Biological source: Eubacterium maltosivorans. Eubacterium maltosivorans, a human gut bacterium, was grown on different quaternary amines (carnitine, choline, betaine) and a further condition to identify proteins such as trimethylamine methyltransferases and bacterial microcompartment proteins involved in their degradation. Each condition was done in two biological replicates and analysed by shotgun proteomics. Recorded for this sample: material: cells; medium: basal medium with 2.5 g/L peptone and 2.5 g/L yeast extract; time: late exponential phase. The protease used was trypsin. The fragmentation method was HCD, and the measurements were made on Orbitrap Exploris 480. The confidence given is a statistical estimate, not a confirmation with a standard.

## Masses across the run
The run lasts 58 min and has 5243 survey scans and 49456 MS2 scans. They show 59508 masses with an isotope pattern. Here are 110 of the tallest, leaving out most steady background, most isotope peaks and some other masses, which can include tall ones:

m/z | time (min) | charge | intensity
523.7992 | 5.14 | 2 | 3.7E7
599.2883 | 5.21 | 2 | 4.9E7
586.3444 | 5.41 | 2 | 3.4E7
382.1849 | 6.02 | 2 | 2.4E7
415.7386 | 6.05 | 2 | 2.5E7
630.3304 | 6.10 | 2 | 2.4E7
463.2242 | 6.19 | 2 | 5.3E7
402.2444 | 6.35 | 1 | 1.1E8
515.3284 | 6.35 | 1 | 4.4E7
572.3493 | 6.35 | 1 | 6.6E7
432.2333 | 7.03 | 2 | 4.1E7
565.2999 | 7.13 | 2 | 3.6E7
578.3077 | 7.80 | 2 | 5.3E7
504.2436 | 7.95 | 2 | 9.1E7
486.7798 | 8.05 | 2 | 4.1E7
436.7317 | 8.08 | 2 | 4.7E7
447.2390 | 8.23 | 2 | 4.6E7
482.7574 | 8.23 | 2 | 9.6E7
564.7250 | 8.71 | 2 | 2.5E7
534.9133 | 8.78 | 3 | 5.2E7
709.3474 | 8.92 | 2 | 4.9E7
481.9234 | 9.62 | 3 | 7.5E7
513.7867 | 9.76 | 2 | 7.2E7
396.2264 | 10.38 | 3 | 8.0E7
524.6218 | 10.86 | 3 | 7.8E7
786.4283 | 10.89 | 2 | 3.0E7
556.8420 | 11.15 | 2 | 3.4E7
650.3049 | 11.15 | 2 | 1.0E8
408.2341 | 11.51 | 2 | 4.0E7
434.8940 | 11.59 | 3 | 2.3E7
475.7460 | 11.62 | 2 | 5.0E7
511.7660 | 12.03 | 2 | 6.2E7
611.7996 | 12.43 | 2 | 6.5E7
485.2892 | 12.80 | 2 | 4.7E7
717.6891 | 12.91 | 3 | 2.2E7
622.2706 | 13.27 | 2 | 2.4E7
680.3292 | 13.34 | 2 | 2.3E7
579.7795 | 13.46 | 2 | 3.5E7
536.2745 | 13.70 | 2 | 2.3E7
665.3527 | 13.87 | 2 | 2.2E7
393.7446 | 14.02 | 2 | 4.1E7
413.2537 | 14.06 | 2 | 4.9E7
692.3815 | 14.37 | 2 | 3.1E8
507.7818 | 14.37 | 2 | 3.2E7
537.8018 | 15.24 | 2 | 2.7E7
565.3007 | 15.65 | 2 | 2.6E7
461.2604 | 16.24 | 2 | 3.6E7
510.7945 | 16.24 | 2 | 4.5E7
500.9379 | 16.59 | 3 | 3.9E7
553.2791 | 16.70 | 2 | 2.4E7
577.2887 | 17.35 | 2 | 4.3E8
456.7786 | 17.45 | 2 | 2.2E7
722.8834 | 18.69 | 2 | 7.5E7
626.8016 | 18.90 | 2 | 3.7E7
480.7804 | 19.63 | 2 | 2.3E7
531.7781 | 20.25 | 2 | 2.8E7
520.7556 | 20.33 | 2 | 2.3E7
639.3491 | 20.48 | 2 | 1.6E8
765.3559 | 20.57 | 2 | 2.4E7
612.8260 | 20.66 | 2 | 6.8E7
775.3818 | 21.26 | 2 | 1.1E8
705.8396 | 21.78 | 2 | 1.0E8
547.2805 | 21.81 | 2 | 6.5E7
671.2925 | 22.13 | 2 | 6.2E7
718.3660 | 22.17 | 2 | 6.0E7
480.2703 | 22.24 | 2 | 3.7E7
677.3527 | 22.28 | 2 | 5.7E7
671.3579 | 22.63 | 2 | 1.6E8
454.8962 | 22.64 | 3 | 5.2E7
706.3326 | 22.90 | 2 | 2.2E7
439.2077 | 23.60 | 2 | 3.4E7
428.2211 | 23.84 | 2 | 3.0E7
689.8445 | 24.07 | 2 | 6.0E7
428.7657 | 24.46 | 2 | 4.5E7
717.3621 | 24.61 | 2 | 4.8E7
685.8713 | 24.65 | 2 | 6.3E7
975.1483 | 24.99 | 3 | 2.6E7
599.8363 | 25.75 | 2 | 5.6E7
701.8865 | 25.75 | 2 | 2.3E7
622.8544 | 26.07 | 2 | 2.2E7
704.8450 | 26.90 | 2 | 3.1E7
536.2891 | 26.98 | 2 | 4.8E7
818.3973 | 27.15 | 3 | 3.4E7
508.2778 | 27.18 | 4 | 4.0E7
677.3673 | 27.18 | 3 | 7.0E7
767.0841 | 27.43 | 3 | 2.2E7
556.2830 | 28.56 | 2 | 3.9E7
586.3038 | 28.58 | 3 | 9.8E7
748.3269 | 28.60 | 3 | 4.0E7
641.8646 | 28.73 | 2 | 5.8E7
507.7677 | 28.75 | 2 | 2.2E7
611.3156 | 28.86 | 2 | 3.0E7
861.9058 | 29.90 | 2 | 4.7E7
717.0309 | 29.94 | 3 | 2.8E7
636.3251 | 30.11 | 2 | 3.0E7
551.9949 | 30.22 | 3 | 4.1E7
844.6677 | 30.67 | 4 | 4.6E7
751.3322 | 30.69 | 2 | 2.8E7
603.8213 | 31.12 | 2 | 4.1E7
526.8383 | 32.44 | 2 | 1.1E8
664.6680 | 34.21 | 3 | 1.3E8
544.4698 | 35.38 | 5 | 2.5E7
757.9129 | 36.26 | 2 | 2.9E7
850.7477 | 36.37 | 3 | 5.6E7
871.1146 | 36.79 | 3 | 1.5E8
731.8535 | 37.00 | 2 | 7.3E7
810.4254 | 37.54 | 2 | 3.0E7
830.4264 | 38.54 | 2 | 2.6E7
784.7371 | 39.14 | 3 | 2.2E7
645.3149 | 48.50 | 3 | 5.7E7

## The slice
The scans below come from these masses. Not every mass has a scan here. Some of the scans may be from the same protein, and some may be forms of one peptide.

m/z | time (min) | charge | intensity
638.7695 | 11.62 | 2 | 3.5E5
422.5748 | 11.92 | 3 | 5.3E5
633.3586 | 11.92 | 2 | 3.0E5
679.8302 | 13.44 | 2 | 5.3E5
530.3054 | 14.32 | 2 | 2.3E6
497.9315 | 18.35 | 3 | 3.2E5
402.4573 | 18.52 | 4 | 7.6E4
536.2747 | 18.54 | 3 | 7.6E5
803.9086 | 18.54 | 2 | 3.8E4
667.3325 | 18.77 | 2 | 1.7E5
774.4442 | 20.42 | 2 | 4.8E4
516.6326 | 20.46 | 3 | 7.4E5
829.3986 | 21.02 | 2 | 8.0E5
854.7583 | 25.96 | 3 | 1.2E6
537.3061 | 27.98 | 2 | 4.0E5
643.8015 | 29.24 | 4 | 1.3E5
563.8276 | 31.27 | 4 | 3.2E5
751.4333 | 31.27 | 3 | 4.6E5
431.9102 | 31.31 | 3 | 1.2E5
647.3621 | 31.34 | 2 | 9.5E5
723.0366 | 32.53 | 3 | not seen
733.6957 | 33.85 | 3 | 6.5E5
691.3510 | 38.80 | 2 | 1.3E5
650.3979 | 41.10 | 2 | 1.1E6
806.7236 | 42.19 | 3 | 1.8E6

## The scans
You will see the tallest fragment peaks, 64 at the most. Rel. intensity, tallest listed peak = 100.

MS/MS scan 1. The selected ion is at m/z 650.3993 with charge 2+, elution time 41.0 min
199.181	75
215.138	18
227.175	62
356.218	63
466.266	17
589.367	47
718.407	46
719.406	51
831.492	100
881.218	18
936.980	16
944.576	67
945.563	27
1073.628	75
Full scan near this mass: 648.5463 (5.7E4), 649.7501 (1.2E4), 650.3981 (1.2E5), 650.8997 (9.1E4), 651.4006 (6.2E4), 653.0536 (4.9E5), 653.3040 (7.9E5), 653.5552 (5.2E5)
Leading candidate: LLELIESTILR (confident, 99%)
Interpreted peaks:
  199.181 a2
  215.138 internal-TI
  227.175 b2
  356.218 b3
  589.367 y5
  718.407 y6
  831.492 y7
  944.576 y8
  1073.628 y9

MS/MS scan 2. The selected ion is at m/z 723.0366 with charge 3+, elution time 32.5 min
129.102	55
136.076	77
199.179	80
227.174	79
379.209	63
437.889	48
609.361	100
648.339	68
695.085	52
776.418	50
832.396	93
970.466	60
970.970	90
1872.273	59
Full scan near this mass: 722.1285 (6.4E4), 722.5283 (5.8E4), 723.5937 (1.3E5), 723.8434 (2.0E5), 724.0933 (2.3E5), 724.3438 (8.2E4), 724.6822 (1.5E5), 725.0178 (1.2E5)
Leading candidate: LIYISNDDDNKVFHIGFR isolated at M+1 (possible, 60%)
Interpreted peaks:
  136.076 imm Y
  199.179 a2
  227.174 b2
  379.209 y3
  776.418 y6
  832.396 y14^2+
  970.466 y16^2+
  970.970 y16^2+ isotope

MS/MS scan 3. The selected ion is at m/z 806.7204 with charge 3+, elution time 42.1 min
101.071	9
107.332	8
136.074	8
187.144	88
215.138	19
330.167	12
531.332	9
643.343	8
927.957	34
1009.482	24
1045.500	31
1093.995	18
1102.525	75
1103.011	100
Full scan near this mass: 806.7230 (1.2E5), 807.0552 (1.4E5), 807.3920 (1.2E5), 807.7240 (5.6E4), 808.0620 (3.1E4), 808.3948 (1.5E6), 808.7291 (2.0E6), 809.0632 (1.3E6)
Leading candidate: TLDAYNEAFEYVENLDISRR (probable, 90%)
Interpreted peaks:
  136.074 imm Y
  187.144 a2
  215.138 b2
  330.167 b3
  531.332 y4
  927.957 y15^2+
  1009.482 y16^2+
  1093.995 y18-17^2+
  1102.525 y18^2+

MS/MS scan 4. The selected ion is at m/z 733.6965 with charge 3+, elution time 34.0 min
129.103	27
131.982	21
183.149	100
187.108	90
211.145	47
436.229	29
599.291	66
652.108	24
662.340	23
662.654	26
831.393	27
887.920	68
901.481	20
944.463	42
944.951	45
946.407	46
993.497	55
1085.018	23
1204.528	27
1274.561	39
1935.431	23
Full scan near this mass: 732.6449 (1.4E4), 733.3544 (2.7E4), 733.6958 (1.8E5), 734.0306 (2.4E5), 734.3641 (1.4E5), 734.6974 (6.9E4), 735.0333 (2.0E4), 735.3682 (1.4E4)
Leading candidate: DVPLSTALKADAADTMYFNR (probable, 90%)
Interpreted peaks:
  183.149 internal-PL-28
  187.108 a2
  211.145 internal-PL
  436.229 y3
  599.291 y4
  887.920 y16^2+
  944.463 y17^2+
  946.407 y7

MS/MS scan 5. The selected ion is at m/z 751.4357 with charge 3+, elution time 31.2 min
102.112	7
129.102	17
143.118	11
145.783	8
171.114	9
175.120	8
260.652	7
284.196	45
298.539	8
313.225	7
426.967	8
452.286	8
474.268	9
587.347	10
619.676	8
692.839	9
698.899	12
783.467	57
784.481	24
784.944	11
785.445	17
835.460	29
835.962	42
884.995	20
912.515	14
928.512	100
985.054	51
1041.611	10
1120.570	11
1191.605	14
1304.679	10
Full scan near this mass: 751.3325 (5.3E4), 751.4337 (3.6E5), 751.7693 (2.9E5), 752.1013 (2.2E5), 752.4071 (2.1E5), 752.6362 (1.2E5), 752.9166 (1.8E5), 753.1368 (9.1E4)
Leading candidate: GLIISVTGDKDLKEPVLEAVR (confident, 99%)
Interpreted peaks:
  143.118 a2
  171.114 b2
  175.120 y1
  284.196 b3
  474.268 y4
  587.347 y5
  698.899 y12^2+
  783.467 y7
  784.944 y14^2+
  785.445 y14^2+ isotope
  835.460 y15^2+
  835.962 y15^2+ isotope
  884.995 y16^2+
  912.515 y8
  928.512 y17^2+
  985.054 y18^2+
  1041.611 y19^2+
Looks chimeric with: KALAAGIEDVVFDR [z=2] - b3 313.225, y10 1120.570, y11 1191.605, y12 1304.679

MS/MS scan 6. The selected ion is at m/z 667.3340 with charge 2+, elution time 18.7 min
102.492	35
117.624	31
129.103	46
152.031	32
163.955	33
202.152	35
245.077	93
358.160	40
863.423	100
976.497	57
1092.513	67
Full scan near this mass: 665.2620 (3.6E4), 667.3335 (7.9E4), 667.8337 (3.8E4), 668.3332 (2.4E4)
Leading candidate: DEILGTTNDSLR (probable, 90%)
Interpreted peaks:
  245.077 b2
  358.160 b3
  863.423 y8
  976.497 y9

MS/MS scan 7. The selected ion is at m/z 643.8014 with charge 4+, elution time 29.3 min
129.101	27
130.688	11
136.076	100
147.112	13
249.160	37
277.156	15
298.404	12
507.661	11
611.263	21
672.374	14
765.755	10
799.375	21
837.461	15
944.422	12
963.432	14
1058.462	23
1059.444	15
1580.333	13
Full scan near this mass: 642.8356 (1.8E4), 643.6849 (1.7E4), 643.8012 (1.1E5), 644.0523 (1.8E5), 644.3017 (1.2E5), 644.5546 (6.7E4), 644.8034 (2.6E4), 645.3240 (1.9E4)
Leading candidate: LYHPSNSYIYLYGDGDMDAHLK (possible, 60%)
Interpreted peaks:
  129.101 y1-18
  136.076 imm Y
  147.112 y1
  249.160 a2
  277.156 b2
  611.263 y11^2+
  799.375 b7
  944.422 b8-18
  1058.462 y10

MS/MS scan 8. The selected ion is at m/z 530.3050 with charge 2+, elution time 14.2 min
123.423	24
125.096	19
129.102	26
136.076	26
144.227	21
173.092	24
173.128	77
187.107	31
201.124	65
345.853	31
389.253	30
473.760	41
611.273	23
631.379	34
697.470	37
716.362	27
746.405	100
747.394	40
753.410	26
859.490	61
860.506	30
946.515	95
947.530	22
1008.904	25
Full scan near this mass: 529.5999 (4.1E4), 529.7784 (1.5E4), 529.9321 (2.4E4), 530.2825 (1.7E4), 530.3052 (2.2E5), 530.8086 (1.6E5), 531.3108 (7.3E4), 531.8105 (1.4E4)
Leading candidate: LSLDEINKK (confident, 99%)
Interpreted peaks:
  129.102 y1-18
  173.128 a2
  201.124 b2
  389.253 y3
  473.760 y8^2+
  631.379 y5
  746.405 y6
  859.490 y7
  946.515 y8

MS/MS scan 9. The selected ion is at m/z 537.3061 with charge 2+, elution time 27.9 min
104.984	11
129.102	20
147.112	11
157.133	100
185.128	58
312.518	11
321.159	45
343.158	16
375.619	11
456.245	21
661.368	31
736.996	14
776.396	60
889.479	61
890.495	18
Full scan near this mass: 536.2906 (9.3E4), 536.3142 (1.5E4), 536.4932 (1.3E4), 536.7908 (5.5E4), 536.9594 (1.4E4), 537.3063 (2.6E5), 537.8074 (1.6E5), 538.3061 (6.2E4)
Leading candidate: ALLDLNIC(+71.04)K (probable, 90%)
Interpreted peaks:
  129.102 y1-18
  147.112 y1
  157.133 a2
  185.128 b2
  321.159 y2
  343.158 internal-DLN
  456.245 internal-LDLN
  661.368 y5
  776.396 y6
  889.479 y7

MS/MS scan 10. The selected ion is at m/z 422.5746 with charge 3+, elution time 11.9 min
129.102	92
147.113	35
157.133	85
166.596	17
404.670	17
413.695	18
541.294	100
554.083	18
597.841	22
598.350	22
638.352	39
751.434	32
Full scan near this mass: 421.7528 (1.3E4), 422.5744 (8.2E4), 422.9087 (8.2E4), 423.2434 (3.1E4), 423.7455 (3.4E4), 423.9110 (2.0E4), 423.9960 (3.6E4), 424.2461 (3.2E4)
Leading candidate: ALSDKLEAYKK (confident, 99%)
Interpreted peaks:
  129.102 y1-18
  147.113 y1
  157.133 a2
  541.294 y9^2+
  597.841 y10^2+
  638.352 y5
  751.434 y6

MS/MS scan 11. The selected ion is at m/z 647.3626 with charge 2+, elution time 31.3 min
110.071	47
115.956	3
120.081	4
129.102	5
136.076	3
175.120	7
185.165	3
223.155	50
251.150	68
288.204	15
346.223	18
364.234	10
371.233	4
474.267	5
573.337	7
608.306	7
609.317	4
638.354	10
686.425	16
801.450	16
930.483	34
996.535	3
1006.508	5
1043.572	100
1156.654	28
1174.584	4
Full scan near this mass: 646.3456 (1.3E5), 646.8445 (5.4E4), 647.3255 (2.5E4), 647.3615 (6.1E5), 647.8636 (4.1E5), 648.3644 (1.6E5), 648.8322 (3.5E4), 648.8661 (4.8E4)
Leading candidate: HLIEDIVGEIR (confident, 99%)
Interpreted peaks:
  110.071 imm H
  175.120 y1
  223.155 a2
  251.150 b2
  288.204 y2
  346.223 b3-18
  364.234 b3
  474.267 y4
  573.337 y5
  608.306 b5
  638.354 parent-18^2+
  686.425 y6
  801.450 y7
  930.483 y8
  1006.508 b9
  1043.572 y9
  1156.654 y10

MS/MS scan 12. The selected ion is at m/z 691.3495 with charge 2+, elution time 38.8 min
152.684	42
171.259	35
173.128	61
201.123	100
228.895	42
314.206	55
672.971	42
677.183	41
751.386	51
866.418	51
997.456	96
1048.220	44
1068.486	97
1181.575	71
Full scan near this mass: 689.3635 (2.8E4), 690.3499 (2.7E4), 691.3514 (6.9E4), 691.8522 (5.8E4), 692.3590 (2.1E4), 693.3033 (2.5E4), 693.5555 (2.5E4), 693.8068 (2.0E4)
Leading candidate: SILAMDYLWNR (confident, 99%)
Interpreted peaks:
  173.128 a2
  201.123 b2
  314.206 b3
  751.386 y5
  866.418 y6
  997.456 y7
  1068.486 y8
  1181.575 y9

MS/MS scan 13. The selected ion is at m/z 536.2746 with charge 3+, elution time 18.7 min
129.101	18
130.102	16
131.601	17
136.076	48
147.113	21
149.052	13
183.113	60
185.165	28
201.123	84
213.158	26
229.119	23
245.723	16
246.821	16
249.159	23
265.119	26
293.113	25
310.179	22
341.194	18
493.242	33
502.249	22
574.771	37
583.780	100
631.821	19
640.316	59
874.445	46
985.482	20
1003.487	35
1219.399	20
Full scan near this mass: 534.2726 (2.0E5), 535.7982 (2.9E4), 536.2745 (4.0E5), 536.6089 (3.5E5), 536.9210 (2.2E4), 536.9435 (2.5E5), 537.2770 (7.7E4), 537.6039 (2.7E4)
Leading candidate: EVVLYEEEFKGHK (confident, 99%)
Interpreted peaks:
  129.101 y1-18
  136.076 imm Y
  147.113 y1
  201.123 a2
  229.119 b2
  265.119 internal-YE-28
  293.113 internal-YE
  310.179 b3-18
  341.194 y3
  493.242 y8-18^2+
  502.249 y8^2+
  574.771 y9-18^2+
  583.780 y9^2+
  640.316 y10^2+
  874.445 y7
  985.482 y8-18
  1003.487 y8

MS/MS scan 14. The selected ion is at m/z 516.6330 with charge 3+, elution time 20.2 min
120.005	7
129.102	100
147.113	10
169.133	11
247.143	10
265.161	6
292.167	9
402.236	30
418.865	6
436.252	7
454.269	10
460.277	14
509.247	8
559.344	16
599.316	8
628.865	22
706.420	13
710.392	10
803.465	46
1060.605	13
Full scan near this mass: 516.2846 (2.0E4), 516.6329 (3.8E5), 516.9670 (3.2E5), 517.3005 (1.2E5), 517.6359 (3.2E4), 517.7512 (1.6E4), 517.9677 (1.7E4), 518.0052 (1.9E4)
Leading candidate: KYPVKEPFVELAK (confident, 99%)
Interpreted peaks:
  129.102 y1-18
  147.113 y1
  247.143 internal-FV
  292.167 b2
  402.236 y7^2+
  454.269 internal-PVKE
  460.277 y4
  559.344 y5
  628.865 y11^2+
  706.420 y6
  710.392 y12^2+
  803.465 y7
  1060.605 y9

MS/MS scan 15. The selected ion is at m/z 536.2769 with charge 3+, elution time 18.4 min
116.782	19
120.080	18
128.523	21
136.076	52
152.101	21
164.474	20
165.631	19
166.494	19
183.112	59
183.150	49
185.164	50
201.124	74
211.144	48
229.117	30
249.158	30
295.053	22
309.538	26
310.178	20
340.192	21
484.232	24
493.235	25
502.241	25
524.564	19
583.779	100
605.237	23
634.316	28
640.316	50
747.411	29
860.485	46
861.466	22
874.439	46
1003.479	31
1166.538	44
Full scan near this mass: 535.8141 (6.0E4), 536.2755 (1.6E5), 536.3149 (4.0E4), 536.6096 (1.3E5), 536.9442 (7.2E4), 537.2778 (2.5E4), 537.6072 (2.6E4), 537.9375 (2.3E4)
Same precursor as scan 13 and at about the same time. The peaks in common include scan 13's b2, y7, y8, y8^2+, y9^2+ and y10^2+.
Leading candidate: EVVLYEEEFKGHK (probable, 90%)
Interpreted peaks:
  120.080 imm F
  136.076 imm Y
  201.124 a2
  229.117 b2
  310.178 b3-18
  493.235 y8-18^2+
  502.241 y8^2+
  583.779 y9^2+
  640.316 y10^2+
  874.439 y7
  1003.479 y8
  1166.538 y9

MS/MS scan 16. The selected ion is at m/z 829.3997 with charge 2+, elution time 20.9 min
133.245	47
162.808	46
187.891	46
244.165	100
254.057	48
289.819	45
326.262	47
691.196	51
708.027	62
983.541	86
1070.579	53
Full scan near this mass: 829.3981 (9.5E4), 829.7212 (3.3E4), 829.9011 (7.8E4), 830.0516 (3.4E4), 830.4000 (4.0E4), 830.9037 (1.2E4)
Leading candidate: QNTEDSPEALESIPK (possible, 60%)
Interpreted peaks:
  244.165 y2
  983.541 y9
  1070.579 y10

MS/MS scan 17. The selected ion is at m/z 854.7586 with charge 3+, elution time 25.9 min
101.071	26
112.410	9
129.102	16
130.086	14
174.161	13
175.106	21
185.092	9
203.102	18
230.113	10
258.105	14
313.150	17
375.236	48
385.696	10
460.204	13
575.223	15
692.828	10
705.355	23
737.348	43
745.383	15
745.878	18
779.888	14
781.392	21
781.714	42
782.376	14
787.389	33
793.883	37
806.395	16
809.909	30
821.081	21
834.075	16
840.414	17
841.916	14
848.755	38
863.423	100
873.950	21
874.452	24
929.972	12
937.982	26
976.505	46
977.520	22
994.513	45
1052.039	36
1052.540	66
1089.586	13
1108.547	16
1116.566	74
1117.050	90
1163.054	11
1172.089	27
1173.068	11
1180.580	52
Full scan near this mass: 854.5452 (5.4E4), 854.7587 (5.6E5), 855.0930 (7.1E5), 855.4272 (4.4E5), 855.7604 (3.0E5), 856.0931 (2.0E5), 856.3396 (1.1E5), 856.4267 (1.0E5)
Leading candidate: TTQEDLQKERDEILGTTNDSLR (confident, 99%)
Interpreted peaks:
  101.071 imm Q
  175.106 a2
  185.092 b2-18
  203.102 b2
  230.113 internal-TQ
  313.150 b3-18
  375.236 y3
  460.204 b4
  575.223 b5
  705.355 y6
  737.348 b12^2+
  745.383 y13^2+
  745.878 y13^2+ isotope
  787.389 y20^3+
  793.883 b13^2+
  806.395 y7
  809.909 y14^2+
  821.081 y21^3+
  841.916 b14-17^2+
  848.755 parent-18^3+
  863.423 y8
  873.950 y15^2+
  874.452 y15^2+ isotope
  937.982 y16^2+
  976.505 y9
  994.513 y17^2+
  1052.039 y18^2+
  1052.540 y18^2+ isotope
  1089.586 y10
  1116.566 y19^2+
  1172.089 y20-17^2+
  1180.580 y20^2+

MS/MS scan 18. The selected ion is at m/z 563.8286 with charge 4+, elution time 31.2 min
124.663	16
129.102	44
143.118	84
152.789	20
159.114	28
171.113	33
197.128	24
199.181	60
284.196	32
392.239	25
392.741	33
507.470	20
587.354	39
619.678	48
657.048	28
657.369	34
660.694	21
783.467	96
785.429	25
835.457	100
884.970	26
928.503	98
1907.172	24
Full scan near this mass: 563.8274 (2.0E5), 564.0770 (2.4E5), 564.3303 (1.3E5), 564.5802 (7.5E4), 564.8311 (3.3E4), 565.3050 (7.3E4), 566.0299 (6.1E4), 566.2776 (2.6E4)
Same neutral mass as scan 5, at another charge and at about the same time. Shared peaks include that scan's b2, b3, y5, y7, y15^2+ and y17^2+.
Leading candidate: GLIISVTGDKDLKEPVLEAVR (probable, 90%)
Interpreted peaks:
  143.118 a2
  171.113 b2
  197.128 internal-PV
  284.196 b3
  392.239 y7^2+
  587.354 y5
  657.048 y18^3+
  783.467 y7
  835.457 y15^2+
  928.503 y17^2+

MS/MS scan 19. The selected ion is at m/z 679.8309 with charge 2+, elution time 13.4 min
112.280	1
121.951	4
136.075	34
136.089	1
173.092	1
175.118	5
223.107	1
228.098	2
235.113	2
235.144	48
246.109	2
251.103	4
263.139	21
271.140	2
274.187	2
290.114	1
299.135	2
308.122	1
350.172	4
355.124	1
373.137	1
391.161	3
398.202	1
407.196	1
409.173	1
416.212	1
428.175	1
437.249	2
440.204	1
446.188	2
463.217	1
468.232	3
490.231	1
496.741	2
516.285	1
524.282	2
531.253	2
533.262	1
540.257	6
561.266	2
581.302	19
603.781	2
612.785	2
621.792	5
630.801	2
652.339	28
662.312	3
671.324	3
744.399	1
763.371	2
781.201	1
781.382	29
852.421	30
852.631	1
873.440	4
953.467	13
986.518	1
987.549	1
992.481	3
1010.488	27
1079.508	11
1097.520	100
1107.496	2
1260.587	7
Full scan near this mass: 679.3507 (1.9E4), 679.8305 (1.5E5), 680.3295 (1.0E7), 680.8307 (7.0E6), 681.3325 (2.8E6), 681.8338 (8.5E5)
Leading candidate: EENIEEVNGVAR (probable, 90%)
Interpreted peaks:
  175.118 y1
  355.124 b3-18
  373.137 b3
  516.285 y5
  671.324 parent-17^2+
  744.399 y7
  873.440 y8
  986.518 y9
Looks chimeric with: VYSGTAEAGSYVR [z=2] - b2 263.139, y2 274.187, b3 350.172, y3 437.249, y4 524.282, y5 581.302, y6 652.339, y7 781.382, y8 852.421, y9 953.467, y10 1010.488, y11 1097.520, y12 1260.587

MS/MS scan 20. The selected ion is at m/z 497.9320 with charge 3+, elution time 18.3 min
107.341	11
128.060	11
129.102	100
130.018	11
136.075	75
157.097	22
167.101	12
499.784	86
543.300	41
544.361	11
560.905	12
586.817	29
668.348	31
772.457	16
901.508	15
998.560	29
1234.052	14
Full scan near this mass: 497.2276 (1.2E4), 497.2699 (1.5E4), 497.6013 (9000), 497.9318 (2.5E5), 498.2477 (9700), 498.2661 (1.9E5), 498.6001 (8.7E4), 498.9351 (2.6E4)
Leading candidate: GVYSSPEEVLQRK (confident, 99%)
Interpreted peaks:
  129.102 a2
  136.075 imm Y
  157.097 b2
  499.784 y8^2+
  543.300 y9^2+
  544.361 y4
  586.817 y10^2+
  668.348 y11^2+
  901.508 y7
  998.560 y8

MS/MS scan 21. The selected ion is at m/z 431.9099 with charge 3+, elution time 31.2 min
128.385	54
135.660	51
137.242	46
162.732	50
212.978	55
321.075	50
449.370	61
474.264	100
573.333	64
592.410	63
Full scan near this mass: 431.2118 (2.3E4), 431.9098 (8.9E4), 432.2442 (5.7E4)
Leading candidate: HLIEDIVGEIR (possible, 60%)
Interpreted peaks:
  474.264 y4
  573.333 y5

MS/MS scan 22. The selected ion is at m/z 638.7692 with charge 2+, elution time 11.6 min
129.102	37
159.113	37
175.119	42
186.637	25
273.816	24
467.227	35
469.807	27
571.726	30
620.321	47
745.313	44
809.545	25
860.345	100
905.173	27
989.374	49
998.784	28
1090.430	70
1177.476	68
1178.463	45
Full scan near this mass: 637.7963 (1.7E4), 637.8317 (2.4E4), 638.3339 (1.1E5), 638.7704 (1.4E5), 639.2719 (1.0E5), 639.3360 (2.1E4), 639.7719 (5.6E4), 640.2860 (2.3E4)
Leading candidate: VSTEDYDYER (confident, 99%)
Interpreted peaks:
  159.113 a2
  175.119 y1
  467.227 y3
  745.313 y5
  860.345 y6
  989.374 y7
  1090.430 y8
  1177.476 y9

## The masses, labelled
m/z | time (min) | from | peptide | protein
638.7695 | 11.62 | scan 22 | VSTEDYDYER | Peptidase M16 (A0A4P9C6H6)
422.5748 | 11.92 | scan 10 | ALSDKLEAYKK | Peptidase M16 (A0A4P9C6H6)
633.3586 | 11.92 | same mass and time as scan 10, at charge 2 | ALSDKLEAYKK | Peptidase M16 (A0A4P9C6H6)
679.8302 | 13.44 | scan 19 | EENIEEVNGVAR | Peptidase M16 (A0A4P9C6H6)
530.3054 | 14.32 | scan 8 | LSLDEINKK | Peptidase M16 (A0A4P9C6H6)
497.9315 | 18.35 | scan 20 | GVYSSPEEVLQRK | Peptidase M16 (A0A4P9C6H6)
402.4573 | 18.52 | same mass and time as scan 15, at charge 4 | EVVLYEEEFKGHK | Peptidase M16 (A0A4P9C6H6)
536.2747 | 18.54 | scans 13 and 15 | EVVLYEEEFKGHK | Peptidase M16 (A0A4P9C6H6)
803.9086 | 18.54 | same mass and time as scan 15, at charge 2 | EVVLYEEEFKGHK | Peptidase M16 (A0A4P9C6H6)
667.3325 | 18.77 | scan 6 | DEILGTTNDSLR | Peptidase M16 (A0A4P9C6H6)
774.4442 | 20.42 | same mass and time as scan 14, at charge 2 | KYPVKEPFVELAK | Peptidase M16 (A0A4P9C6H6)
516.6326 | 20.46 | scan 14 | KYPVKEPFVELAK | Peptidase M16 (A0A4P9C6H6)
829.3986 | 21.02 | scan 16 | QNTEDSPEALESIPK (uncertain) | Peptidase M16 (A0A4P9C6H6), if the peptide is right
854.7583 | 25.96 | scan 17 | TTQEDLQKERDEILGTTNDSLR | Peptidase M16 (A0A4P9C6H6)
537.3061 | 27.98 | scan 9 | ALLDLNIC(+71.04)K | Peptidase M16 (A0A4P9C6H6)
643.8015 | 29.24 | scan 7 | LYHPSNSYIYLYGDGDMDAHLK (uncertain) | Peptidase M16 (A0A4P9C6H6), if the peptide is right
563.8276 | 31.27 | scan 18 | GLIISVTGDKDLKEPVLEAVR | Peptidase M16 (A0A4P9C6H6)
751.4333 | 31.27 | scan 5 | GLIISVTGDKDLKEPVLEAVR | Peptidase M16 (A0A4P9C6H6)
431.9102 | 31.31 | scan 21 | HLIEDIVGEIR (uncertain) | Peptidase M16 (A0A4P9C6H6), if the peptide is right
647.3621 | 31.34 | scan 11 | HLIEDIVGEIR | Peptidase M16 (A0A4P9C6H6)
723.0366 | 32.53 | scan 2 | LIYISNDDDNKVFHIGFR isolated at M+1 (uncertain) | Peptidase M16 (A0A4P9C6H6), if the peptide is right
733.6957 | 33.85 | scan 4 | DVPLSTALKADAADTMYFNR | Peptidase M16 (A0A4P9C6H6)
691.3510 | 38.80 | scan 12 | SILAMDYLWNR | Peptidase M16 (A0A4P9C6H6)
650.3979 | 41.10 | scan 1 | LLELIESTILR | Peptidase M16 (A0A4P9C6H6)
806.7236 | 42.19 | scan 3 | TLDAYNEAFEYVENLDISRR | Peptidase M16 (A0A4P9C6H6)

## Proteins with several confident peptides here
- Scans 1, 3, 4, 5, 6, 8, 9, 10, 11, 12, 13, 14, 15, 17, 18, 19, 20 and 22: 16 peptides of Peptidase M16 (CPZ25_006510, A0A4P9C6H6). These scans cover residues 15-26, 77-89, 168-180, 323-331, 475-485, 521-529, 532-544, 585-594, 640-650, 657-667, 739-759, 817-827, 860-879 and 893-934 of its 972 residues. Scans 2, 7, 16 and 21 may belong here too.